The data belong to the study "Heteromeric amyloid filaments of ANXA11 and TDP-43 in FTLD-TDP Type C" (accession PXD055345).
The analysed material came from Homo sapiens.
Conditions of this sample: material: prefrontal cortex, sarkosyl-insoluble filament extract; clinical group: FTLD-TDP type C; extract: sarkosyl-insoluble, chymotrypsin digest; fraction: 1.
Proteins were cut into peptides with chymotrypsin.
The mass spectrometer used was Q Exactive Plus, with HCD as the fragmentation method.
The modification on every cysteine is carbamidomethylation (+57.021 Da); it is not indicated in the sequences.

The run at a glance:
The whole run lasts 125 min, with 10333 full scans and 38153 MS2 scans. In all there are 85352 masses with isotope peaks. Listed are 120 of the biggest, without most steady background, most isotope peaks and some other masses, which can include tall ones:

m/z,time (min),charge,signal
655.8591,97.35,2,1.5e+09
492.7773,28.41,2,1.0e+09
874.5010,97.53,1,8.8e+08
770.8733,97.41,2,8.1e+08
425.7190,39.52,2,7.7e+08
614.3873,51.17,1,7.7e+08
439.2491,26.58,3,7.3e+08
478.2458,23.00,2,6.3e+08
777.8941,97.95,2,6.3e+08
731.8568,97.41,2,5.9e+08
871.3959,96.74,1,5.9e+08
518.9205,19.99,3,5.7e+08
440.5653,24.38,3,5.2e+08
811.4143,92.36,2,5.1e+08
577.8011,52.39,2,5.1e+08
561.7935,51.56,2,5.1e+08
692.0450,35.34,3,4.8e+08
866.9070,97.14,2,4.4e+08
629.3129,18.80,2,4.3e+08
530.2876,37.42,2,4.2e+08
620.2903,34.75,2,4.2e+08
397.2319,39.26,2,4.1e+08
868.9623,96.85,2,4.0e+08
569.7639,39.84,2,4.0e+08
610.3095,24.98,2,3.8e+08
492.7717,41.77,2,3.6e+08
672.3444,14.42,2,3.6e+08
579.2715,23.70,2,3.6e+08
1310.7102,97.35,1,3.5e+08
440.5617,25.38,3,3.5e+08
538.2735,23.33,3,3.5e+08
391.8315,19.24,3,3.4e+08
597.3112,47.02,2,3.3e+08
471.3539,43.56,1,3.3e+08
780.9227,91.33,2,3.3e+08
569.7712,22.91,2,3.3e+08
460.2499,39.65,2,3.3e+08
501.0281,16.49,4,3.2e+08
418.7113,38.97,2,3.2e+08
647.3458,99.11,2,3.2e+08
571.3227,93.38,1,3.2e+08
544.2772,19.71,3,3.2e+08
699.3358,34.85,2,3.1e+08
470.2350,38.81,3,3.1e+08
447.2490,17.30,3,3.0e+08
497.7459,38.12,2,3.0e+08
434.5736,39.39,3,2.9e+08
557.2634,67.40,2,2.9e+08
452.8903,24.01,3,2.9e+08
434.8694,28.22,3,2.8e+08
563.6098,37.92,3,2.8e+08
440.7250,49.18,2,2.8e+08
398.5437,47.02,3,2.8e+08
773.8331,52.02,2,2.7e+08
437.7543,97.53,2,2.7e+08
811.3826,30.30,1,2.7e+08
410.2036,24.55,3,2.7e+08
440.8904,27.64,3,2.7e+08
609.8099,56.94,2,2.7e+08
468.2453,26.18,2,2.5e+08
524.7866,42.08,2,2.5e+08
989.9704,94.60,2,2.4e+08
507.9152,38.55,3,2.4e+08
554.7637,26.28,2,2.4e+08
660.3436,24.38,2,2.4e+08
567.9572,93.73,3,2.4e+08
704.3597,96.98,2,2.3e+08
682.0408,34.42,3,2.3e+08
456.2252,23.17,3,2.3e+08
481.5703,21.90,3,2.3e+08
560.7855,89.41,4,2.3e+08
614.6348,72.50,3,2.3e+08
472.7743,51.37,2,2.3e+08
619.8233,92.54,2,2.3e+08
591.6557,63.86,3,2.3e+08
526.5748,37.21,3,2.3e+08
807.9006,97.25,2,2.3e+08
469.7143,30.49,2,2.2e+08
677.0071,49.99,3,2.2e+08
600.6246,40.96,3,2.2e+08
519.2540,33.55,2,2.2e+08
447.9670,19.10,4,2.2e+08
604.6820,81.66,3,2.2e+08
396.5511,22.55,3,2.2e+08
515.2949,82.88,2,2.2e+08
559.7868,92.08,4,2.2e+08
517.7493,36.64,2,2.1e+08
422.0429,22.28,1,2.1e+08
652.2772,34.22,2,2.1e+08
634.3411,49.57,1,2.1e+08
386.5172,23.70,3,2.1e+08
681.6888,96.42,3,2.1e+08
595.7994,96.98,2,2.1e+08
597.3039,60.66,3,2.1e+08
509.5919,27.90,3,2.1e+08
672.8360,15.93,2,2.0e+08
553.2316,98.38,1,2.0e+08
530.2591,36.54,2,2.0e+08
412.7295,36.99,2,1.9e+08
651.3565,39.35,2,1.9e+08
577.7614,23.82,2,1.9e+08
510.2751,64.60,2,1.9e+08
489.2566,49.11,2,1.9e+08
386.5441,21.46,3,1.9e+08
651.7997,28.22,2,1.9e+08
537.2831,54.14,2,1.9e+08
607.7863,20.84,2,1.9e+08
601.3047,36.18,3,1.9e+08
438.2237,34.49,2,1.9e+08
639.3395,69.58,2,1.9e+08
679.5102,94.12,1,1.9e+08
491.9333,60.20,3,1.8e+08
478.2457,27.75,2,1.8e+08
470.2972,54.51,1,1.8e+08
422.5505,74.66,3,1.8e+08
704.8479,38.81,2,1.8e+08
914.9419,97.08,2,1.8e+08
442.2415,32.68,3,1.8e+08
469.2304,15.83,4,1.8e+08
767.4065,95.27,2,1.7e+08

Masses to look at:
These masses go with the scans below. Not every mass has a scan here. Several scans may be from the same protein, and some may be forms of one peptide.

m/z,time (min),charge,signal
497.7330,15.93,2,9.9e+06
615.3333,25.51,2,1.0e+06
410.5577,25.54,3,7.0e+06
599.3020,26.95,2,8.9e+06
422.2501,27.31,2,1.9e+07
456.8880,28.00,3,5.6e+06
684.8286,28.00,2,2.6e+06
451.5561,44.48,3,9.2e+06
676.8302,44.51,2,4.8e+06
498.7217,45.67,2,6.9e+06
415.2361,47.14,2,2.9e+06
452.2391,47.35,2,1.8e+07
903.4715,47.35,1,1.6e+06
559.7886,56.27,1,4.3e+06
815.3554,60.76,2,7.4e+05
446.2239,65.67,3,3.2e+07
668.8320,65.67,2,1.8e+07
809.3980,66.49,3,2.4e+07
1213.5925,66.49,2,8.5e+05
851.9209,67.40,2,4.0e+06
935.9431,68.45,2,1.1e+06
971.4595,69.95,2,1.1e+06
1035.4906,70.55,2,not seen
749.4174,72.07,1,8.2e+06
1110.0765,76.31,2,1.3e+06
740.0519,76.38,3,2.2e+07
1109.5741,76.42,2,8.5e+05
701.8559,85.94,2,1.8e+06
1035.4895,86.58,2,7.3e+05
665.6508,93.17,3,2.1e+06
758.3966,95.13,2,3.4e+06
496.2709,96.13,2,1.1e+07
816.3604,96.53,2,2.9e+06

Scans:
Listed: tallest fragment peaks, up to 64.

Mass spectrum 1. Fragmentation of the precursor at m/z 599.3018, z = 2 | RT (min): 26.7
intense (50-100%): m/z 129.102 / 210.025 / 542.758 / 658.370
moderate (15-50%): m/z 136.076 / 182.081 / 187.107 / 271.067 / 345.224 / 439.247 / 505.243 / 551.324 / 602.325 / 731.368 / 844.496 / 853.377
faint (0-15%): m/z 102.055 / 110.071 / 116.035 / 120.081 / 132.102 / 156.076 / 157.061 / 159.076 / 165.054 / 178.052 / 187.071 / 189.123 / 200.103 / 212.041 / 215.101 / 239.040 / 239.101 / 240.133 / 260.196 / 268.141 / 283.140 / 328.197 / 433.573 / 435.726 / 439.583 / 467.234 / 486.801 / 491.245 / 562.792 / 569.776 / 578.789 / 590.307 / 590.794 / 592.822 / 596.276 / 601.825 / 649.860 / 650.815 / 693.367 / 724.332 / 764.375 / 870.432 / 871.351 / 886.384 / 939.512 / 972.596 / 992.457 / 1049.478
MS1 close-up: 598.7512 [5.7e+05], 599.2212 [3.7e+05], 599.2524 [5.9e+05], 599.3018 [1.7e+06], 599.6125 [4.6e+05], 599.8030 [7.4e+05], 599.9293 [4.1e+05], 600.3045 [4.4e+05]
Proposed peptides:
#1 (pyro)-QAGAREGAERGL, probability 0.99
Ion assignments:
ion	m/z
y1	132.102
y2	189.123
y3	345.224
y6	602.325
y7	731.368
b5	467.234
b6	596.276
b8	724.332
b9	853.377
b10(2+)	505.243
y3-NH3	328.197
y8-NH3	870.432
y8-NH3(2+)	435.726
b10-NH3	992.457
b11-NH3	1049.478
AGA internal	200.103
imm(E)	102.055

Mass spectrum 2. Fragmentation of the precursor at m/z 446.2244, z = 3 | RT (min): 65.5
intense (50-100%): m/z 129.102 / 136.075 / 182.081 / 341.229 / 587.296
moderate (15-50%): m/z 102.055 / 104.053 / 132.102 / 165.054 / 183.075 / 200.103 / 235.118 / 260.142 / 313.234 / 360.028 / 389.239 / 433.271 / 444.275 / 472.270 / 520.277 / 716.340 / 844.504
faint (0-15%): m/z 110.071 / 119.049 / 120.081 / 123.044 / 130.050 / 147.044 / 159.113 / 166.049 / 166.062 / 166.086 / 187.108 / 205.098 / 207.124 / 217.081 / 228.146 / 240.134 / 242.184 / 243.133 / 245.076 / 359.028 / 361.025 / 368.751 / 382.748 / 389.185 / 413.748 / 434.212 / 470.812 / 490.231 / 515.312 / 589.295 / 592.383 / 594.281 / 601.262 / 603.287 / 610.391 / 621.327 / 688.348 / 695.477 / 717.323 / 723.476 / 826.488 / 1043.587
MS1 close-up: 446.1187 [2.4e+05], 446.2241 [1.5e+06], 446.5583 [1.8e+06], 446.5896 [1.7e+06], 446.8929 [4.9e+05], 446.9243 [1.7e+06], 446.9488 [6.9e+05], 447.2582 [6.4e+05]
Proposed peptides:
#1 RALMDETMKEL, probability 0.99
Ion assignments:
ion	m/z
y1	132.102
y3	389.239
y4	520.277
y5	621.327
b2	228.146
b3	341.229
b4	472.270
b5	587.296
b6	716.340
b10(2+)	603.287
y2-H2O	243.133
b10-H2O(2+)	594.281
a3	313.234
a4	444.275
a6	688.348
MKE internal	389.185
ETMK internal	490.231
imm(E)	102.055
imm(M)	104.053

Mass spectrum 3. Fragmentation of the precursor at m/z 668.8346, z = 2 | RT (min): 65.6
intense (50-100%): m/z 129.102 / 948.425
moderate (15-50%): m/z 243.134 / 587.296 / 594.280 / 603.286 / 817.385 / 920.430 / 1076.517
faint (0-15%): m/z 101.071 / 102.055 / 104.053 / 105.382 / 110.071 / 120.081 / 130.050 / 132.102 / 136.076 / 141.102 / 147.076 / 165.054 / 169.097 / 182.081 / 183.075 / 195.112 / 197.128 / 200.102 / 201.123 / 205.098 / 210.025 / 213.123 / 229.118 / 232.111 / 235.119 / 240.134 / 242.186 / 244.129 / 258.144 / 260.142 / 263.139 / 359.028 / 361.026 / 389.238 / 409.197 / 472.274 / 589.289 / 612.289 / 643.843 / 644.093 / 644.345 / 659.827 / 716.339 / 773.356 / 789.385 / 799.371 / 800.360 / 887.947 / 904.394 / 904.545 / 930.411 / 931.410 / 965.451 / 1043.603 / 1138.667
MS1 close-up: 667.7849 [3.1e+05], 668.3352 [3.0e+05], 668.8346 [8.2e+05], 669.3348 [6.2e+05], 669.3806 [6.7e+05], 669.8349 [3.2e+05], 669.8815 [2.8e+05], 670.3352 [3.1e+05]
Same neutral mass as scan 2, at another charge and at about the same time. Recurring here: that scan's b4, b5, b6, b10(2+), y1 and y3.
Proposed peptides:
#1 RALMDETMKEL, probability 0.99
Ion assignments:
ion	m/z
y1	132.102
y3	389.238
b4	472.274
b5	587.296
b6	716.339
b7	817.385
b7(2+)	409.197
b8	948.425
b9	1076.517
b10(2+)	603.286
y2-H2O	243.134
b7-H2O	799.371
b7-NH3	800.360
b8-H2O	930.411
b10-H2O(2+)	594.280
a7	789.385
a8	920.430
precursor-H2O(2+)	659.827
KE-H2O internal	240.134
KE internal	258.144
MK internal	260.142
imm(E)	102.055
imm(M)	104.053
b8-H2O isotope	931.410

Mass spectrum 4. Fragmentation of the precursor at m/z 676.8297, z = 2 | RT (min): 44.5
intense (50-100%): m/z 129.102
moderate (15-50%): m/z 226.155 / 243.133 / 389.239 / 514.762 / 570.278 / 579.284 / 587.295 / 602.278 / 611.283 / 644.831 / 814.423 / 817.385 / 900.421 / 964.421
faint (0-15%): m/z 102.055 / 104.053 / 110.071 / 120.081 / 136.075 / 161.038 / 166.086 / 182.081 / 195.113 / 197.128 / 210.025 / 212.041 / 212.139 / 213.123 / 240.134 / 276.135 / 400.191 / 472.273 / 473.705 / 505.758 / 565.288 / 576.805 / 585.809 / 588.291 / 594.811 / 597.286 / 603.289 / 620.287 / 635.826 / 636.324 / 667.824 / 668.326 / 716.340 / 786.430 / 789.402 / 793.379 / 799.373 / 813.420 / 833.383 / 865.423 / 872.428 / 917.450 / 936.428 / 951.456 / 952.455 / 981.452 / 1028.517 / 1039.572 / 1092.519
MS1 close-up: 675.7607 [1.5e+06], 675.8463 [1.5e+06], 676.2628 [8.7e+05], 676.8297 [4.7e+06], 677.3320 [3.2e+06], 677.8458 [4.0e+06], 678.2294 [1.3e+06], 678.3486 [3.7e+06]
Compared with scan 3, the neutral mass is about 15.99 Da heavier. The peaks in common include that scan's b4, b5, b6, b7 and y3. Moved by the same mass, divided by the ion's charge: scan 3's b8 to 964.421, b9 to 1092.519, b10(2+) to 611.283.
Proposed peptides:
#1 RALMDETM(ox)KEL, probability 0.99
Ion assignments:
ion	m/z
y3	389.239
b4	472.273
b5	587.295
b6	716.340
b7	817.385
b8	964.421
b9	1092.519
b10(2+)	611.283
y2-H2O	243.133
b7-H2O	799.373
b7-H2O(2+)	400.191
b8-CH4SO	900.421
b8-H2O(2+)	473.705
b9-CH4SO	1028.517
b10-H2O(2+)	602.278
a8	936.428
precursor-CH4SO(2+)	644.831
precursor-H2O(2+)	667.824
imm(E)	102.055
imm(M)	104.053
precursor-H2O(2+) isotope	668.326

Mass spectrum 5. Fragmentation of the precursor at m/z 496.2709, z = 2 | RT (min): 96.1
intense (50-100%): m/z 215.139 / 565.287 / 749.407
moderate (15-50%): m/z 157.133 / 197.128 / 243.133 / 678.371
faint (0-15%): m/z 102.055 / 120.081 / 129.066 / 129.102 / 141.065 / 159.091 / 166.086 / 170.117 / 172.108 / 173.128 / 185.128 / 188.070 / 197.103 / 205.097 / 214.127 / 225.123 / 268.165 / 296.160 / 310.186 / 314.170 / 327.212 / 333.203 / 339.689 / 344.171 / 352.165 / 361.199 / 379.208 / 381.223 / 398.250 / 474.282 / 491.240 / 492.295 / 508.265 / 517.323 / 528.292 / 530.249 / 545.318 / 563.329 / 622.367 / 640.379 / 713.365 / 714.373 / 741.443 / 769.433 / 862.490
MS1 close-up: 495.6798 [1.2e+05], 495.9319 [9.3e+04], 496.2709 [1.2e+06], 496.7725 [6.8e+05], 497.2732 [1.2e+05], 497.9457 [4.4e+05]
Proposed peptides:
#1 ELALGRFW, probability 0.99
Ion assignments:
ion	m/z
y1	205.097
y2	352.165
y3	508.265
y4	565.287
y5	678.371
y5(2+)	339.689
y6	749.407
y7	862.490
b2	243.133
b3	314.170
b6	640.379
y3-NH3	491.240
b2-H2O	225.123
b3-H2O	296.160
b6-H2O	622.367
b7-H2O	769.433
a1	102.055
a2	215.139
LA-CO internal	157.133
LA internal	185.128
GR internal	214.127
LGR internal	327.212
GRF internal	361.199
ALGR internal	398.250
LGRF internal	474.282
imm(F)	120.081
imm(W)	159.091

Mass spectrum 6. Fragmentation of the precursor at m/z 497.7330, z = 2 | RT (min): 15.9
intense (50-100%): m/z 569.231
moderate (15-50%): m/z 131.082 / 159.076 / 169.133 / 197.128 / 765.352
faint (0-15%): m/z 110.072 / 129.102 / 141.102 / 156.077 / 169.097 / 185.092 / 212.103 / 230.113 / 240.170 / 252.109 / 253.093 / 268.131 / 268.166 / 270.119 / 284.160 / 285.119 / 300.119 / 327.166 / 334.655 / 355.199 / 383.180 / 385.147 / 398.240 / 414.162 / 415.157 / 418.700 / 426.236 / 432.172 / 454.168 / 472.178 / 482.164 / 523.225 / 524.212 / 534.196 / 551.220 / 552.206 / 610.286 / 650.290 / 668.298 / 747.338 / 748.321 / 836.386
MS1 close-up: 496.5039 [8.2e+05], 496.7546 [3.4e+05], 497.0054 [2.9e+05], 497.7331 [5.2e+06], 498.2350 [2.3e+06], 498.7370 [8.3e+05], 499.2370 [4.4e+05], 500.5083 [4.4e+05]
Proposed peptides:
#1 SAAPVPSDNH, probability 0.99
Ion assignments:
ion	m/z
y1	156.077
y2	270.119
y3	385.147
y4	472.178
y5	569.231
y5(2+)	285.119
y6	668.298
y6(2+)	334.655
y7	765.352
y7(2+)	383.180
y8	836.386
y8(2+)	418.700
b2	159.076
b3	230.113
b4	327.166
b5	426.236
y2-H2O	252.109
y2-NH3	253.093
y4-H2O	454.168
y5-H2O	551.220
y5-NH3	552.206
y6-H2O	650.290
y7-H2O	747.338
y7-NH3	748.321
b3-H2O	212.103
a2	131.082
a5	398.240
AP-CO internal	141.102
AP internal	169.097
PV-CO internal	169.133
PS internal	185.092
PV internal	197.128
APV internal	268.166
VPS internal	284.160
PSD internal	300.119
PSDN internal	414.162
PVPSDN internal	610.286
imm(H)	110.072

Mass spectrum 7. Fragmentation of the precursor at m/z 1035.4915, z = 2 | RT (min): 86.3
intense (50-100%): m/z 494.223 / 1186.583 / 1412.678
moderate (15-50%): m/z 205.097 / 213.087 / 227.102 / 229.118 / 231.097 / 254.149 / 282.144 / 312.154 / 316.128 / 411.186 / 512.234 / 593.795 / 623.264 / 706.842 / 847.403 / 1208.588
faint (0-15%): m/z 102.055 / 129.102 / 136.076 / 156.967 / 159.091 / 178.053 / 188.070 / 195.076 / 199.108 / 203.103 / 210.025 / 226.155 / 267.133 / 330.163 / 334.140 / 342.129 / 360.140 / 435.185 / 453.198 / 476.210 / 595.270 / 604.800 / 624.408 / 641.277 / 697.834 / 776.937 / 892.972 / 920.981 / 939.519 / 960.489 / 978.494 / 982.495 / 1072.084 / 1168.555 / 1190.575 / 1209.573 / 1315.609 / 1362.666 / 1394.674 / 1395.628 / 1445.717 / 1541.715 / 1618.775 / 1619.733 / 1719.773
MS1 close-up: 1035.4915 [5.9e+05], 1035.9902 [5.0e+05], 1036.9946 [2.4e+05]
Proposed peptides:
#1 QAVETEPEPELRQQTEW, probability 0.99
Ion assignments:
ion	m/z
y1	205.097
y2	334.140
y3	435.185
y6	847.403
y7	960.489
y9	1186.583
y9(2+)	593.795
y11	1412.678
y11(2+)	706.842
y12	1541.715
y2-H2O	316.128
y11-H2O	1394.674
y11-H2O(2+)	697.834
b3-NH3	282.144
b4-NH3	411.186
b5-NH3	512.234
b6-NH3	641.277
b14-NH3	1618.775
EP-CO internal	199.108
ET-CO internal	203.103
ET-H2O internal	213.087
EP internal	227.102
VE internal	229.118
ET internal	231.097
VET-H2O internal	312.154
VET internal	330.163
ETE-H2O internal	342.129
ETE internal	360.140
EPEP internal	453.198
imm(E)	102.055
imm(W)	159.091

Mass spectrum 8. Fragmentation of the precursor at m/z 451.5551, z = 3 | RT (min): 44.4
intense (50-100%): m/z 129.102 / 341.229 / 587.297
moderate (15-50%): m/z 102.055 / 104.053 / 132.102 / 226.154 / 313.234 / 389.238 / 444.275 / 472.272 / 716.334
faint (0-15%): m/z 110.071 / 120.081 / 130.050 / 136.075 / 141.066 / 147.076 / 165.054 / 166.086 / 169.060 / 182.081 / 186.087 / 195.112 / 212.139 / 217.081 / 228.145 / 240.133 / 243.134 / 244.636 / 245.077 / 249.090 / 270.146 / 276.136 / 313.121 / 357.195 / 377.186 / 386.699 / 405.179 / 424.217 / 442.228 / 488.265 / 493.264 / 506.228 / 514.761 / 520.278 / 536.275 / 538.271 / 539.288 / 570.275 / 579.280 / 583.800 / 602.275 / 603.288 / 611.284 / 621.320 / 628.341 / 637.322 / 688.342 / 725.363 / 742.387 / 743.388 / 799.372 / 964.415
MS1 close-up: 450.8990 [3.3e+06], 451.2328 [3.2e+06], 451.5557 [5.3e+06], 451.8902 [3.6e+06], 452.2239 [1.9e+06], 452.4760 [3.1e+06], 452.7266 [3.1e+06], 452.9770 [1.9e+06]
The same neutral mass as scan 4, in a different charge state and at about the same time. The peaks in common include scan 4's b4, b5, b6, b8, b10(2+) and y3.
Proposed peptides:
#1 RALMDETM(ox)KEL, probability 0.99
Ion assignments:
ion	m/z
y1	132.102
y3	389.238
y4	536.275
y5	637.322
b2	228.145
b3	341.229
b4	472.272
b5	587.297
b6	716.334
b8	964.415
b10(2+)	611.284
y2-H2O	243.134
b5-NH3	570.275
b7-H2O	799.372
b10-H2O(2+)	602.275
a3	313.234
a4	444.275
a6	688.342
DE-CO internal	217.081
DE internal	245.077
TM(ox) internal	249.090
M(ox)K internal	276.136
TM(ox)K internal	377.186
M(ox)KE internal	405.179
ETM(ox)K internal	506.228
imm(E)	102.055
imm(M)	104.053

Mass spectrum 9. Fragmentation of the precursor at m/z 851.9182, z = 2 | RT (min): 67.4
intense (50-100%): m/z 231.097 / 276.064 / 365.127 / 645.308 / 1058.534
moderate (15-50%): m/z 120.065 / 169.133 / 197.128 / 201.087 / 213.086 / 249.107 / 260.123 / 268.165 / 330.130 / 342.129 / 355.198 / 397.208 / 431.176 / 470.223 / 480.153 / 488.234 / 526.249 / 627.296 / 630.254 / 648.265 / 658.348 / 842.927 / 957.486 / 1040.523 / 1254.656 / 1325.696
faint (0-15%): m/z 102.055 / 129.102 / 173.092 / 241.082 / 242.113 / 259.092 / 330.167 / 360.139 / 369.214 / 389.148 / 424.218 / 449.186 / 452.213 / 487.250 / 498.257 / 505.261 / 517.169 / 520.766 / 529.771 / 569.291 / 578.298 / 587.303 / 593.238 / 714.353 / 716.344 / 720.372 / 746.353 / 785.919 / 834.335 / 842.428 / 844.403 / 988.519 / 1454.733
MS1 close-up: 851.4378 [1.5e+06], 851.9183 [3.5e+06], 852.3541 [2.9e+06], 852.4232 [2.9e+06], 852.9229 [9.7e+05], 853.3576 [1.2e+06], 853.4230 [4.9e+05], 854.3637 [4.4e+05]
Proposed peptides:
#1 KSELEEQLTPVAEET, probability 0.99
Ion assignments:
ion	m/z
y1	120.065
y2	249.107
y4	449.186
y6	645.308
y7	746.353
b5	587.303
b6	716.344
b7	844.403
b8	957.486
b9	1058.534
b9(2+)	529.771
b10(2+)	578.298
b11	1254.656
b12	1325.696
b13	1454.733
y1-H2O	102.055
y2-H2O	231.097
y3-H2O	360.139
y4-H2O	431.176
y6-H2O	627.296
b5-H2O	569.291
b9-H2O	1040.523
b9-H2O(2+)	520.766
PV-CO internal	169.133
AE-CO internal	173.092
PV internal	197.128
AE internal	201.087
EE-H2O internal	241.082
EE internal	259.092
PVA internal	268.165
AEE internal	330.130
SEL internal	330.167
TPVA internal	369.214
PVAE internal	397.208
PVAEE internal	526.249

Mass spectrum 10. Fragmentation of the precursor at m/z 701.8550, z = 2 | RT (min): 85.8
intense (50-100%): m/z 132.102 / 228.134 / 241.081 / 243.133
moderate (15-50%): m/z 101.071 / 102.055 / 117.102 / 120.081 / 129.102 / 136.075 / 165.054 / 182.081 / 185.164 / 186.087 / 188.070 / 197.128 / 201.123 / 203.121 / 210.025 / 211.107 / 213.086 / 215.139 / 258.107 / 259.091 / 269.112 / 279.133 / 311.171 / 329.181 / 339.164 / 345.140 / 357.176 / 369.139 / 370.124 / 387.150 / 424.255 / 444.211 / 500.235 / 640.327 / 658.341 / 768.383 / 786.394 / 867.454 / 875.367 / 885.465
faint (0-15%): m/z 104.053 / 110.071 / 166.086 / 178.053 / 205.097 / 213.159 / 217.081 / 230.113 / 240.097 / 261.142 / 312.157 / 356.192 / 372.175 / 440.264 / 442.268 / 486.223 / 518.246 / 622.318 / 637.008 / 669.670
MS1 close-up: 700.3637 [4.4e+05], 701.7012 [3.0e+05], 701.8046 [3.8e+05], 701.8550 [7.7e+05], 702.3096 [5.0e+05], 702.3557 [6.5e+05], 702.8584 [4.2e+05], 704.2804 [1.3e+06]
Proposed peptides:
#1 VQTLSEQVQEEL, probability 0.99
Ion assignments:
ion	m/z
y1	132.102
y2	261.142
y4	518.246
b2	228.134
b3	329.181
b4	442.268
b6	658.341
b7	786.394
b8	885.465
y2-H2O	243.133
y3-H2O	372.175
y4-H2O	500.235
b2-NH3	211.107
b3-H2O	311.171
b3-NH3	312.157
b4-H2O	424.255
b6-H2O	640.327
b7-H2O	768.383
b8-H2O	867.454
EQV-H2O internal	339.164
SEQ internal	345.140
QVQ internal	356.192
EQV internal	357.176
QEE-H2O internal	369.139
QEE internal	387.150
SEQV internal	444.211
imm(Q)	101.071
imm(E)	102.055

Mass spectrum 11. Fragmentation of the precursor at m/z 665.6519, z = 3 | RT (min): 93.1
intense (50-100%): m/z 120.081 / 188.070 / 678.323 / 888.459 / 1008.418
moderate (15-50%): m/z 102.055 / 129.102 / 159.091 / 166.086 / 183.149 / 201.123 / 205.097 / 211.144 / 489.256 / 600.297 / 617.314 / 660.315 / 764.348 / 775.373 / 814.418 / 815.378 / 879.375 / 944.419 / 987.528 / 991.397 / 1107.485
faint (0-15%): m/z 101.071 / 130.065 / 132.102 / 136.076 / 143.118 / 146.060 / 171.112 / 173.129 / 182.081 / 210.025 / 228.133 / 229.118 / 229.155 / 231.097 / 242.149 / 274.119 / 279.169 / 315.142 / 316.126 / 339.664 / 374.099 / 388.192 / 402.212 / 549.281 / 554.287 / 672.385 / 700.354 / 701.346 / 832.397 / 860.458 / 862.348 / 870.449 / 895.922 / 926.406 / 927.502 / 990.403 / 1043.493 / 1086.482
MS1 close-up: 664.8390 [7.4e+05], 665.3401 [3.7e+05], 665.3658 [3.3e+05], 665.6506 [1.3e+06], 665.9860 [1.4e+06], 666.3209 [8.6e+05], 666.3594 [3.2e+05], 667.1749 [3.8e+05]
Proposed peptides:
#1 KSWFEPLVEDM(ox)QRQW, probability 0.99
Ion assignments:
ion	m/z
y1	205.097
y3	489.256
y4	617.314
y5	764.348
y6	879.375
y7	1008.418
y8	1107.485
b3	402.212
b4	549.281
b5	678.323
b5(2+)	339.664
b6	775.373
b6(2+)	388.192
b7	888.459
b8	987.528
b14(2+)	895.922
y2-H2O	315.142
y2-NH3	316.126
y5-CH4SO	700.354
y6-CH4SO	815.378
y6-NH3	862.348
y7-CH4SO	944.419
y7-H2O	990.403
y7-NH3	991.397
y8-CH4SO	1043.493
b5-H2O	660.315
b7-H2O	870.449
PL-CO internal	183.149
VE-CO internal	201.123
PL internal	211.144
VE internal	229.118
SW internal	274.119
imm(Q)	101.071
imm(E)	102.055
imm(F)	120.081
imm(W)	159.091

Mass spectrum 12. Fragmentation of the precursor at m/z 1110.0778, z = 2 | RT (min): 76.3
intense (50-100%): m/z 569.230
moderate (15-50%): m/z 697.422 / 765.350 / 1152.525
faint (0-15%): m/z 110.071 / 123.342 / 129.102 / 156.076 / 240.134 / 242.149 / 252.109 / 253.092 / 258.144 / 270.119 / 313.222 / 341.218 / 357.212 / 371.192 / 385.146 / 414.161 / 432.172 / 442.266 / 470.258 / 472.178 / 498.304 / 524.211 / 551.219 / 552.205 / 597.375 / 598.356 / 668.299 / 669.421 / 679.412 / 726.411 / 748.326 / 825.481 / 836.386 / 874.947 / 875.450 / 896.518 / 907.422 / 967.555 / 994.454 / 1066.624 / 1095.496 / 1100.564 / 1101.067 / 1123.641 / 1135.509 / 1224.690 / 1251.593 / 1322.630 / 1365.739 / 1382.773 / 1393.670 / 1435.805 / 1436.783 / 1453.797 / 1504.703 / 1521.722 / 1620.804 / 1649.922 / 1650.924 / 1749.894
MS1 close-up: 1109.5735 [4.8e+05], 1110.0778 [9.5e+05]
Proposed peptides:
#1 AGLVEKVQAAVGTSAAPVPSDNH via the M+1 peak, probability 0.99
Ion assignments:
ion	m/z
y1	156.076
y2	270.119
y3	385.146
y4	472.178
y5	569.230
y6	668.299
y7	765.350
y8	836.386
y9	907.422
y10	994.454
y11	1095.496
y12	1152.525
y13	1251.593
y14	1322.630
y15	1393.670
y16	1521.722
y17	1620.804
y18(2+)	874.947
b3	242.149
b4	341.218
b5	470.258
b6	598.356
b7	697.422
b8	825.481
b9	896.518
b10	967.555
b11	1066.624
b12	1123.641
b13	1224.690
b16	1453.797
b18	1649.922
y2-H2O	252.109
y2-NH3	253.092
y5-H2O	551.219
y5-NH3	552.205
y7-NH3	748.326
y16-NH3	1504.703
b7-H2O	679.412
b15-NH3	1365.739
b16-NH3	1436.783
a4	313.222
a5	442.266
precursor-H2O(2+)	1100.564
precursor-NH3(2+)	1101.067
AAP internal	240.134
EK internal	258.144
VEK internal	357.212
PSDN internal	414.161
imm(H)	110.071
y18(2+) isotope	875.450
b18 isotope	1650.924

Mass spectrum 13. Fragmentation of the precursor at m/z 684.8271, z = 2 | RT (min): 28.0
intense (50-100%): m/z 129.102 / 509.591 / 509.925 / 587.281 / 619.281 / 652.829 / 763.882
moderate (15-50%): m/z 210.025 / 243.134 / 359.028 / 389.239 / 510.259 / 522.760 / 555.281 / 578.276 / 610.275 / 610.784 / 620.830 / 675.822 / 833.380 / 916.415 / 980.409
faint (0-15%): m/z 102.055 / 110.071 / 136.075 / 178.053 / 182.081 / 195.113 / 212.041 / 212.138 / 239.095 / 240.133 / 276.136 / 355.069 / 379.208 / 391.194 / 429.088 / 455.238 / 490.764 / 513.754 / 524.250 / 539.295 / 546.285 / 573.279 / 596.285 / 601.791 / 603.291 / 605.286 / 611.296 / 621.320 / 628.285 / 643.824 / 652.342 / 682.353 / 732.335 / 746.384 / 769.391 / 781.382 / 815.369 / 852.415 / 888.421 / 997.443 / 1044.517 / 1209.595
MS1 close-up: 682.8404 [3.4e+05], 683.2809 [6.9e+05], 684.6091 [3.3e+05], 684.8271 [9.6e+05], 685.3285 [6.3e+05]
Against scan 4, this peptide measures about 15.99 Da heavier. Shared peaks include that scan's y3. Moved by the same mass, divided by the ion's charge: scan 4's b5 to 603.291, b6 to 732.335, b7 to 833.380, b8 to 980.409, b10(2+) to 619.281.
Proposed peptides:
#1 RALM(ox)DETM(ox)KEL, probability 0.99
Ion assignments:
ion	m/z
y3	389.239
b5	603.291
b6	732.335
b7	833.380
b8	980.409
b10(2+)	619.281
y2-H2O	243.134
b5-CH4SO	539.295
b7-H2O	815.369
b8-CH4SO	916.415
b9-CH4SO	1044.517
b10-H2O(2+)	610.275
precursor-CH4SO(2+)	652.829
precursor-H2O(2+)	675.822
imm(E)	102.055

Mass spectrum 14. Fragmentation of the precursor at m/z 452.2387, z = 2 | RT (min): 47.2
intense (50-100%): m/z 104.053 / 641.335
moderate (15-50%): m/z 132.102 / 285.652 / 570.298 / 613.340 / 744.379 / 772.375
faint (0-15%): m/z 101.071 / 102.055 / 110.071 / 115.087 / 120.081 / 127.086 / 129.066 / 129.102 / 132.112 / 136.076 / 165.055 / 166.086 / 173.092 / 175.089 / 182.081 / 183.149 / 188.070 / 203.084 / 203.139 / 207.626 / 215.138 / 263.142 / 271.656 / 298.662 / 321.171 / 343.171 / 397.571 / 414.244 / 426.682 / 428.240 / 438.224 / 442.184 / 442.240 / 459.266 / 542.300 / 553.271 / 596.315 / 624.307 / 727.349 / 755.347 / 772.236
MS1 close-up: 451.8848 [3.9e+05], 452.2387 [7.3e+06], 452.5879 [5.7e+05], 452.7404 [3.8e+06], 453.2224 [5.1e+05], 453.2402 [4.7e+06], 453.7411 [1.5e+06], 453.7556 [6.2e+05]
Proposed peptides:
#1 RGEVQAML, probability 0.90
Ion assignments:
ion	m/z
y1	132.102
y2	263.142
b3	343.171
b4	442.240
b5	570.298
b5(2+)	285.652
b6	641.335
b6(2+)	321.171
b7	772.375
b5-NH3	553.271
b6-NH3	624.307
b7-NH3	755.347
a4	414.244
a5	542.300
a6	613.340
a7	744.379
AM-CO internal	175.089
AM internal	203.084
imm(Q)	101.071
imm(E)	102.055
imm(M)	104.053

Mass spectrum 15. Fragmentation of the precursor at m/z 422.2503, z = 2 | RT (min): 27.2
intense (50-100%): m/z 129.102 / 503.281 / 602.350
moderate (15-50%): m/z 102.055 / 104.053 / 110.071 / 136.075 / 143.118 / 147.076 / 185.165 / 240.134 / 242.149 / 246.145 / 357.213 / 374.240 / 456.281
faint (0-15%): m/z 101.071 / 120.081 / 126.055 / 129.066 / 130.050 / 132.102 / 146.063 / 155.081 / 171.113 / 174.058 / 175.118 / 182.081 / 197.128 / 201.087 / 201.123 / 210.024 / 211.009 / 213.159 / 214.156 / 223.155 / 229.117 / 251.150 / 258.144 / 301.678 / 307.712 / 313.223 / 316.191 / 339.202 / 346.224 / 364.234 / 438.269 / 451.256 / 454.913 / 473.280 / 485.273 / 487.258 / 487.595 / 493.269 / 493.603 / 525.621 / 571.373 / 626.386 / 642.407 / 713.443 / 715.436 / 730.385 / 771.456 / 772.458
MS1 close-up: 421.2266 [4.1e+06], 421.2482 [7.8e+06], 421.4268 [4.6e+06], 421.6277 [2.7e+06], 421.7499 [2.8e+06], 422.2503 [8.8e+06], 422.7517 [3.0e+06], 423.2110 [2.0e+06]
Proposed peptides:
#1 AGLVEKVQ, probability 0.99
Ion assignments:
ion	m/z
y1	147.076
y2	246.145
y3	374.240
y4	503.281
y5	602.350
y5(2+)	301.678
y6	715.436
y7	772.458
b2	129.066
b3	242.149
y1-NH3	130.050
y2-NH3	229.117
y3-NH3	357.213
y4-H2O	485.273
a2	101.071
a3	214.156
GL-CO internal	143.118
GL internal	171.113
LV-CO internal	185.165
LV internal	213.159
EK-H2O internal	240.134
EK internal	258.144
VEKV internal	456.281
imm(E)	102.055

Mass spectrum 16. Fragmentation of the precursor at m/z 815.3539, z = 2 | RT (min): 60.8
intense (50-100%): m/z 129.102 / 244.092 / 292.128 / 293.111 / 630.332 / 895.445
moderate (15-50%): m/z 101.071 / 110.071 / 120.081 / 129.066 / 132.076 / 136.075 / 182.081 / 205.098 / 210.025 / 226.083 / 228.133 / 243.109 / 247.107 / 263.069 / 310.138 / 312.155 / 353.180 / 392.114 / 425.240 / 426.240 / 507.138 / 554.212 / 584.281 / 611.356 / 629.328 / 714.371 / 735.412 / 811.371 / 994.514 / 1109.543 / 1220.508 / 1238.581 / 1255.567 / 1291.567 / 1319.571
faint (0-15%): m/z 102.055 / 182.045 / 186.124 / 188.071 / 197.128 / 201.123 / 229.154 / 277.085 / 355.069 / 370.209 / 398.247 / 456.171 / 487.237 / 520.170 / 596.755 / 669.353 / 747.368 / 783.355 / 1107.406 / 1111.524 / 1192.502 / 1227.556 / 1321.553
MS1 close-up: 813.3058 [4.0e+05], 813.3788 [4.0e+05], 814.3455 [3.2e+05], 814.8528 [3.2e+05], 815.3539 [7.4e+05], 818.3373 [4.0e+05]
Proposed peptides:
#1 GADM(ox)EDVCGRLVQY via the M+1 peak, probability 0.99
Ion assignments:
ion	m/z
y1	182.081
y2	310.138
y6	735.412
y7	895.445
y8	994.514
y9	1109.543
y10	1238.581
b2	129.066
b3	244.092
b5	520.170
b10(2+)	554.212
b11	1220.508
b12	1319.571
y2-H2O	292.128
y2-NH3	293.111
b3-H2O	226.083
b5-CH4SO	456.171
b12-CH4SO	1255.567
a2	101.071
a11	1192.502
a12	1291.567
DM(ox)E internal	392.114
DM(ox)ED internal	507.138
imm(E)	102.055
imm(Y)	136.075

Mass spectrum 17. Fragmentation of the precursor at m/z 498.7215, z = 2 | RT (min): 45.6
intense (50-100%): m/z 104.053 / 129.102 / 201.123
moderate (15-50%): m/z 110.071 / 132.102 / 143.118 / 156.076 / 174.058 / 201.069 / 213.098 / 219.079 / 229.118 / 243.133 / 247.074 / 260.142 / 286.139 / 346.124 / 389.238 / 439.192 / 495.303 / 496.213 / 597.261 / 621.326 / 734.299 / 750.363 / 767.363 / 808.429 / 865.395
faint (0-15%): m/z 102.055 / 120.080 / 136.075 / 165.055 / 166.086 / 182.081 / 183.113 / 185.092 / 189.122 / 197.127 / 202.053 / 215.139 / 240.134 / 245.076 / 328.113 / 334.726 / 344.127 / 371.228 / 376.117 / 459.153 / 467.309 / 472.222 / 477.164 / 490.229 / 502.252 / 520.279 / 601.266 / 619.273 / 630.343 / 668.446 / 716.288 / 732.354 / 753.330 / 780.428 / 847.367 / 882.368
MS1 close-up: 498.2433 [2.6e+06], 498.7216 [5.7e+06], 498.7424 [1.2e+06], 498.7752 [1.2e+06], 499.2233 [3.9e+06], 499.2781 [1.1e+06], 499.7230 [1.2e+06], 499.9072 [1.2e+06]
Relative to scan 2, this peptide measures about 340.22 Da lighter. The peaks in common include scan 2's y1, y3, y4 and y5. Shifted by that mass: scan 2's b5 to 247.074 (b2 here), b6 to 376.117 (b3 here).
Proposed peptides:
#1 MDETMKEL, probability 0.99
Ion assignments:
ion	m/z
y1	132.102
y3	389.238
y4	520.279
y5	621.326
y6	750.363
y7	865.395
b2	247.074
b3	376.117
b4	477.164
y2-H2O	243.133
y3-H2O	371.228
y6-H2O	732.354
b4-H2O	459.153
a2	219.079
DET-H2O internal	328.113
DET internal	346.124
ETMK internal	490.229
imm(E)	102.055
imm(M)	104.053

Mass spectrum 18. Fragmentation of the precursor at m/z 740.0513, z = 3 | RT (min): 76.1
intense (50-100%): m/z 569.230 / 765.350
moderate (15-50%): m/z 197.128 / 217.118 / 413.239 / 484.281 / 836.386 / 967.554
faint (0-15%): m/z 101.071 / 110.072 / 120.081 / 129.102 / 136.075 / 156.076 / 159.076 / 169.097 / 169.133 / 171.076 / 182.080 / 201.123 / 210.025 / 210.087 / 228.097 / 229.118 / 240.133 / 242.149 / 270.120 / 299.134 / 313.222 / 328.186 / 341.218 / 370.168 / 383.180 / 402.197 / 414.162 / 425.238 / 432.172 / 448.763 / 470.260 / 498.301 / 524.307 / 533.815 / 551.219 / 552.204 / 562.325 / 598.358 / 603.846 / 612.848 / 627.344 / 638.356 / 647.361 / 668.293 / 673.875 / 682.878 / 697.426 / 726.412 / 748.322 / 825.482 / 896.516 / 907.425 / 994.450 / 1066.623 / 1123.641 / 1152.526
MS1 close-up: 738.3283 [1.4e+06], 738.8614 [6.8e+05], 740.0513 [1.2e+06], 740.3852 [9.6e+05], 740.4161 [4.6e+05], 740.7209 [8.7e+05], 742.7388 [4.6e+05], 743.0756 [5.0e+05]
Relative to scan 6, the neutral mass is about 1223.68 Da heavier. Shared peaks include scan 6's y1, y2, y5, y6, y7, y7(2+) and y8.
Proposed peptides:
#1 AGLVEKVQAAVGTSAAPVPSDNH, probability 0.99
Ion assignments:
ion	m/z
y1	156.076
y2	270.120
y5	569.230
y6	668.293
y7	765.350
y7(2+)	383.180
y8	836.386
y9	907.425
y10	994.450
y12	1152.526
b3	242.149
b4	341.218
b5	470.260
b6	598.358
b7	697.426
b8	825.482
b9	896.516
b9(2+)	448.763
b10	967.554
b10(2+)	484.281
b11	1066.623
b11(2+)	533.815
b12	1123.641
b12(2+)	562.325
b13(2+)	612.848
y5-H2O	551.219
y5-NH3	552.204
y7-NH3	748.322
b13-H2O(2+)	603.846
b14-H2O(2+)	647.361
b15-H2O(2+)	682.878
a2	101.071
a4	313.222
GT internal	159.076
AP internal	169.097
PV-CO internal	169.133
PV internal	197.128
VE-CO internal	201.123
VE internal	229.118
AAP internal	240.133
PSDN internal	414.162
imm(H)	110.072

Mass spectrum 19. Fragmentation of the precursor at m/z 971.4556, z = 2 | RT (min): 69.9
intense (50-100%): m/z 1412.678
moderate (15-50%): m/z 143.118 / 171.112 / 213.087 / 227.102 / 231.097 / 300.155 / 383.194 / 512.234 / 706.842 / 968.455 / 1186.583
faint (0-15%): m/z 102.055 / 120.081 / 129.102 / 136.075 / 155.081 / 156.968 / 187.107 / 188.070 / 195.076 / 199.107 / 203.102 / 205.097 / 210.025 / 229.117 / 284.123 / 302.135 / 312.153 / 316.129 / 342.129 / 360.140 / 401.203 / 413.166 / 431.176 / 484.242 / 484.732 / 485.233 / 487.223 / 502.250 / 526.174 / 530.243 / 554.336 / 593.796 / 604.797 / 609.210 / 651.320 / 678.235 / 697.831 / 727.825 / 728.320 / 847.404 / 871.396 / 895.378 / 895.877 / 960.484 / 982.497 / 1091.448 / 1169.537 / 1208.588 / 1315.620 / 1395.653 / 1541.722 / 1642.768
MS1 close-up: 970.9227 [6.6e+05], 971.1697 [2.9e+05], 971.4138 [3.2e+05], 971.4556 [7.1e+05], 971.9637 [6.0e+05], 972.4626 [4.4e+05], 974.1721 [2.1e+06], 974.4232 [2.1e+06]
Relative to scan 7, this peptide measures about 128.07 Da lighter. Shared peaks include scan 7's y1, y6, y7, y9, y9(2+), y11, y11(2+) and y12.
Proposed peptides:
#1 AVETEPEPELRQQTEW, probability 0.90
Ion assignments:
ion	m/z
y1	205.097
y6	847.404
y7	960.484
y9	1186.583
y9(2+)	593.796
y10	1315.620
y11	1412.678
y11(2+)	706.842
y12	1541.722
y13	1642.768
b2	171.112
b3	300.155
b4	401.203
b5	530.243
y2-H2O	316.129
y11-NH3	1395.653
y11-H2O(2+)	697.831
b4-H2O	383.194
b5-H2O	512.234
a2	143.118
a5	502.250
EP-CO internal	199.107
ET-CO internal	203.102
ET-H2O internal	213.087
EP internal	227.102
VE internal	229.117
ET internal	231.097
ETE-H2O internal	342.129
ETE internal	360.140
imm(E)	102.055

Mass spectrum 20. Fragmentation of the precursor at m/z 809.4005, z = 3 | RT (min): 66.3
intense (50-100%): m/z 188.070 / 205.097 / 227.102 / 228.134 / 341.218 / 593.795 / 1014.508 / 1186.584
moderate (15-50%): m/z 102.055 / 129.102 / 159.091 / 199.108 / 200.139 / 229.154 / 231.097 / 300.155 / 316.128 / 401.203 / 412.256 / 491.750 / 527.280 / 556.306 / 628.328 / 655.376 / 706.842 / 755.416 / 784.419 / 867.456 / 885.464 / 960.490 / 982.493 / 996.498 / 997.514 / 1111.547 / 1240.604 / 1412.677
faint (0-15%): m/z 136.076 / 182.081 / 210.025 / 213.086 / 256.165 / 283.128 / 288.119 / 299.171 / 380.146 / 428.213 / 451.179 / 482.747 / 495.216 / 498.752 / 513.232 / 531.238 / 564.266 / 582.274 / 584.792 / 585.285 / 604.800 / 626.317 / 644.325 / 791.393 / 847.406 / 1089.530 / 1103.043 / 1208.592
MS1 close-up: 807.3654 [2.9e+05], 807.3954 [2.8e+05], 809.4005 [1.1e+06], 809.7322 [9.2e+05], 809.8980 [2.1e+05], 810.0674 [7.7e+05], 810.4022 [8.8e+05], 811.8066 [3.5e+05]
Compared with scan 7, this peptide measures about 356.21 Da heavier. Shared peaks include that scan's y1, y6, y7, y9, y9(2+), y11 and y11(2+).
Proposed peptides:
#1 KVEQAVETEPEPELRQQTEW, probability 0.99
Ion assignments:
ion	m/z
y1	205.097
y6	847.406
y7	960.490
y8	1089.530
y9	1186.584
y9(2+)	593.795
y11	1412.677
y11(2+)	706.842
b5	556.306
b6	655.376
b7	784.419
b8	885.464
b9	1014.508
b11	1240.604
b17(2+)	996.498
y2-H2O	316.128
y9-H2O(2+)	584.792
y9-NH3(2+)	585.285
b8-H2O	867.456
b9-H2O(2+)	498.752
b19-NH3(2+)	1103.043
EP-CO internal	199.108
ET-H2O internal	213.086
EP internal	227.102
ET internal	231.097
QAV internal	299.171
AVE internal	300.155
AVET internal	401.203
VEQA internal	428.213
imm(E)	102.055
imm(W)	159.091

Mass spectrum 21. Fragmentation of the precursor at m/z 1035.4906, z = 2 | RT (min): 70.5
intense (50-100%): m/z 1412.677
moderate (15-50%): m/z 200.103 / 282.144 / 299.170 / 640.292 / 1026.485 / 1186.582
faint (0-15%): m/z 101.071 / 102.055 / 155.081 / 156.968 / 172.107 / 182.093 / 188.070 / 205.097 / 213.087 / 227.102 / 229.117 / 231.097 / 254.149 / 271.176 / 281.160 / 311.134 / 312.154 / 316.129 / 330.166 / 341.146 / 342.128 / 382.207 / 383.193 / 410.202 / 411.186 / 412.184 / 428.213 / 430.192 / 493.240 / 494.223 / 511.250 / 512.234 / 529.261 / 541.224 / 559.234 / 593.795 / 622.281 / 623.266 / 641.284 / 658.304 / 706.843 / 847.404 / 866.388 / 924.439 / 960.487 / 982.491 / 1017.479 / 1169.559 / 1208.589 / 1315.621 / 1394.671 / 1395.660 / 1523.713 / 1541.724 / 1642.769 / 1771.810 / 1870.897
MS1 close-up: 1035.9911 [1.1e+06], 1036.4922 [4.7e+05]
Same precursor as scan 7, but 16 min earlier. Shared peaks include that scan's y1, y6, y7, y9, y9(2+), y11, y11(2+) and y12.
Proposed peptides:
#1 QAVETEPEPELRQQTEW, probability 0.99
Ion assignments:
ion	m/z
y1	205.097
y6	847.404
y7	960.487
y9	1186.582
y9(2+)	593.795
y10	1315.621
y11	1412.677
y11(2+)	706.843
y12	1541.724
y13	1642.769
y14	1771.810
b2	200.103
b3	299.170
b4	428.213
b5	529.261
b6	658.304
y2-H2O	316.129
y9-NH3	1169.559
y11-H2O	1394.671
y11-NH3	1395.660
y12-H2O	1523.713
b2-H2O	182.093
b3-H2O	281.160
b3-NH3	282.144
b4-H2O	410.202
b4-NH3	411.186
b5-H2O	511.250
b5-NH3	512.234
b6-H2O	640.292
b8-H2O	866.388
b16-H2O(2+)	924.439
a1	101.071
a2	172.107
a3	271.176
precursor-H2O(2+)	1026.485
ET-H2O internal	213.087
EP internal	227.102
VE internal	229.117
ET internal	231.097
VET-H2O internal	312.154
VET internal	330.166
imm(E)	102.055

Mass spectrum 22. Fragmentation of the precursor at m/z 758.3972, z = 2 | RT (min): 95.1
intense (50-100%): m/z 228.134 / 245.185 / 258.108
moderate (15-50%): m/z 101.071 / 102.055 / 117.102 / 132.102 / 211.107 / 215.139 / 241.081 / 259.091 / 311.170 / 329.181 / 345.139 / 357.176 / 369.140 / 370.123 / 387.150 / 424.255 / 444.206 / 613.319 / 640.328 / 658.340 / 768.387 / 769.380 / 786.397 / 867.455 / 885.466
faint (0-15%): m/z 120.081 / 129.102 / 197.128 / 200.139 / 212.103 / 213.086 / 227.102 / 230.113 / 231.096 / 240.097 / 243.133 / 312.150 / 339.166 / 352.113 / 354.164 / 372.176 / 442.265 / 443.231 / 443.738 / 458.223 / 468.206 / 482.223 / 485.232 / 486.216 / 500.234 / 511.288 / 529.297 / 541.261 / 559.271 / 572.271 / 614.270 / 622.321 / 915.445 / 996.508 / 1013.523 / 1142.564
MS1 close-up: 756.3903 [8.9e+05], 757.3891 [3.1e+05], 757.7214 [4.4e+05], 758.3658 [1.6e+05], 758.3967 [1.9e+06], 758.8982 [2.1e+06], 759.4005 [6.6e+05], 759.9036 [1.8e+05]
Compared with scan 10, this peptide measures about 113.08 Da heavier. The peaks in common include scan 10's b2, b3, b4, b6, b7, b8 and y1.
Proposed peptides:
#1 VQTLSEQVQEELL, probability 0.99
Ion assignments:
ion	m/z
y1	132.102
y2	245.185
b2	228.134
b3	329.181
b4	442.265
b5	529.297
b6	658.340
b7	786.397
b8	885.466
b9	1013.523
b10	1142.564
y5-H2O	613.319
b2-NH3	211.107
b3-H2O	311.170
b4-H2O	424.255
b5-H2O	511.288
b6-H2O	640.328
b7-H2O	768.387
b8-H2O	867.455
a2	200.139
TL-H2O internal	197.128
QT-H2O internal	212.103
TL internal	215.139
QT internal	230.113
EE-CO internal	231.096
EQ-H2O internal	240.097
EE-H2O internal	241.081
EL internal	243.133
EQ internal	258.108
EE internal	259.091
EQV-H2O internal	339.166
SEQ internal	345.139
EEL-H2O internal	354.164
EQV internal	357.176
QEE-H2O internal	369.140
EEL internal	372.176
QEE internal	387.150
SEQV internal	444.206
LSEQ internal	458.223
EQVQ internal	485.232
VQEE internal	486.216
QEEL internal	500.234
imm(Q)	101.071
imm(E)	102.055

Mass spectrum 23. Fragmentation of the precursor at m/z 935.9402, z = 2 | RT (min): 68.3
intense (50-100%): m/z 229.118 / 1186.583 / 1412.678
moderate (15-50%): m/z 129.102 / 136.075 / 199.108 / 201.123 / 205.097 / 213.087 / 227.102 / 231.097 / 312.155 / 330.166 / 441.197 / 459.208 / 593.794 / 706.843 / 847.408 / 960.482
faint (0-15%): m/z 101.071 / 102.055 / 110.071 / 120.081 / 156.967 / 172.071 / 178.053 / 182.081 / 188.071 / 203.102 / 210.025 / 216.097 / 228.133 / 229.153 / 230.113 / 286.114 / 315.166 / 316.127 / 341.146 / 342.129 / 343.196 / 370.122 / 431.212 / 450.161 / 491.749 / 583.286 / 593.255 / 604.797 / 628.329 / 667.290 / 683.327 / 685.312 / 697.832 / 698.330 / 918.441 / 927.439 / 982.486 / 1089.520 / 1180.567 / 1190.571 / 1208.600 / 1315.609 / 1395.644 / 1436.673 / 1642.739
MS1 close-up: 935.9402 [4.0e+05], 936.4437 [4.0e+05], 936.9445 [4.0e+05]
Against scan 19, the neutral mass is about 71.03 Da lighter. Shared peaks include scan 19's y6, y7, y9, y9(2+), y10, y11, y11(2+) and y13. Shifted by that mass: scan 19's b3 to 229.118 (b2 here), b4 to 330.166 (b3 here), b5 to 459.208 (b4 here).
Proposed peptides:
#1 VETEPEPELRQQTEW, probability 0.99
Ion assignments:
ion	m/z
y1	205.097
y6	847.408
y7	960.482
y8	1089.520
y9	1186.583
y9(2+)	593.794
y10	1315.609
y11	1412.678
y11(2+)	706.843
y13	1642.739
b2	229.118
b3	330.166
b4	459.208
b6	685.312
b10	1180.567
b12	1436.673
y2-H2O	316.127
y11-NH3	1395.644
y11-H2O(2+)	697.832
y11-NH3(2+)	698.330
b3-H2O	312.155
b4-H2O	441.197
b6-H2O	667.290
a2	201.123
a4	431.212
precursor-NH3(2+)	927.439
EP-CO internal	199.108
ET-CO internal	203.102
ET-H2O internal	213.087
EP internal	227.102
QT internal	230.113
ET internal	231.097
imm(Q)	101.071
imm(E)	102.055

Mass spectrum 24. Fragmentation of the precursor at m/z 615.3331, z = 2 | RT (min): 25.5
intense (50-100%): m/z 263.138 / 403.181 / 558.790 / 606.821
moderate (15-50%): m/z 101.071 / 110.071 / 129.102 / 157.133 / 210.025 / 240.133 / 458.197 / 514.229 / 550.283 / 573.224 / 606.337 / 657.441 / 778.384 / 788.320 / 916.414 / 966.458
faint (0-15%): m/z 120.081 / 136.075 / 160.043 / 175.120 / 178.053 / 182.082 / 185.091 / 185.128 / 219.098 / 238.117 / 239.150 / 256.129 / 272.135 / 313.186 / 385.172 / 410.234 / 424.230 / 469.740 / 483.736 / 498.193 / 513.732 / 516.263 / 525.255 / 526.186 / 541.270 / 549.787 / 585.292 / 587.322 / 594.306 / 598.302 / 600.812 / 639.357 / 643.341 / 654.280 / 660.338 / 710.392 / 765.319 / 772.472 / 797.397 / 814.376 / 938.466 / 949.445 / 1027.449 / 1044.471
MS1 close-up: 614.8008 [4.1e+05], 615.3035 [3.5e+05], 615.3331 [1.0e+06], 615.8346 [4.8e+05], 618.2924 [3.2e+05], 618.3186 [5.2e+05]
Proposed peptides:
#1 RDADDLQKRL, probability 0.99
Ion assignments:
ion	m/z
y5	657.441
y6	772.472
b2	272.135
b4	458.197
b5	573.224
b7	814.376
b9(2+)	549.787
b9-NH3(2+)	541.270
precursor-H2O(2+)	606.337
precursor-NH3(2+)	606.821
imm(Q)	101.071
b9(2+) isotope	550.283

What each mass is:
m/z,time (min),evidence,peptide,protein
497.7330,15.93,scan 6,SAAPVPSDNH,APOE
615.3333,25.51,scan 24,RDADDLQKRL,APOE
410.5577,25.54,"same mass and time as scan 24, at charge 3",RDADDLQKRL,APOE
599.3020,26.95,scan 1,(pyro)-QAGAREGAERGL,APOE
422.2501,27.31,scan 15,AGLVEKVQ,APOE
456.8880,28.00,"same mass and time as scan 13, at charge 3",RALM(ox)DETM(ox)KEL,APOE
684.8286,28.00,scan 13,RALM(ox)DETM(ox)KEL,APOE
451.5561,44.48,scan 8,RALMDETM(ox)KEL,APOE
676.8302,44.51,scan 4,RALMDETM(ox)KEL,APOE
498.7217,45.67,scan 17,MDETMKEL,APOE
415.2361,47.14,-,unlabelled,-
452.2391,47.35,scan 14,RGEVQAML,APOE
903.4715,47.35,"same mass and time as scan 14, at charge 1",RGEVQAML,APOE
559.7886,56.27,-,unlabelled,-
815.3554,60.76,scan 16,GADM(ox)EDVCGRLVQY via the M+1 peak,APOE
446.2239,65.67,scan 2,RALMDETMKEL,APOE
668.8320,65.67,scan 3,RALMDETMKEL,APOE
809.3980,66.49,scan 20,KVEQAVETEPEPELRQQTEW,APOE
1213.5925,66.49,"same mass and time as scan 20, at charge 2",KVEQAVETEPEPELRQQTEW,APOE
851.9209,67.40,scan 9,KSELEEQLTPVAEET,APOE
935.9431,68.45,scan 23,VETEPEPELRQQTEW,APOE
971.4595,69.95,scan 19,AVETEPEPELRQQTEW,APOE
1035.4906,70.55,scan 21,QAVETEPEPELRQQTEW,APOE
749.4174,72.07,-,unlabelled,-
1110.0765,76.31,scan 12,AGLVEKVQAAVGTSAAPVPSDNH via the M+1 peak,APOE
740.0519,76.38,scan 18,AGLVEKVQAAVGTSAAPVPSDNH,APOE
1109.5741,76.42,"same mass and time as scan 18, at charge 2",AGLVEKVQAAVGTSAAPVPSDNH,APOE
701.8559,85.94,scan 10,VQTLSEQVQEEL,APOE
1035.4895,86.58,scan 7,QAVETEPEPELRQQTEW,APOE
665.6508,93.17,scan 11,KSWFEPLVEDM(ox)QRQW,APOE
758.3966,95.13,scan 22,VQTLSEQVQEELL,APOE
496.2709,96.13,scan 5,ELALGRFW,APOE
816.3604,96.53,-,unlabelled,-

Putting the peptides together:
- Scans 1, 2, 3, 4, 5, 6, 7, 8, 9, 10, 11, 12, 13, 14, 15, 16, 17, 18, 19, 20, 21, 22, 23 and 24: 18 peptides of Apolipoprotein E (APOE, P02649). These scans cover residues 19-38, 45-52, 58-70, 79-89, 93-107, 123-144, 168-177, 181-192 and 280-317 of its 317 residues.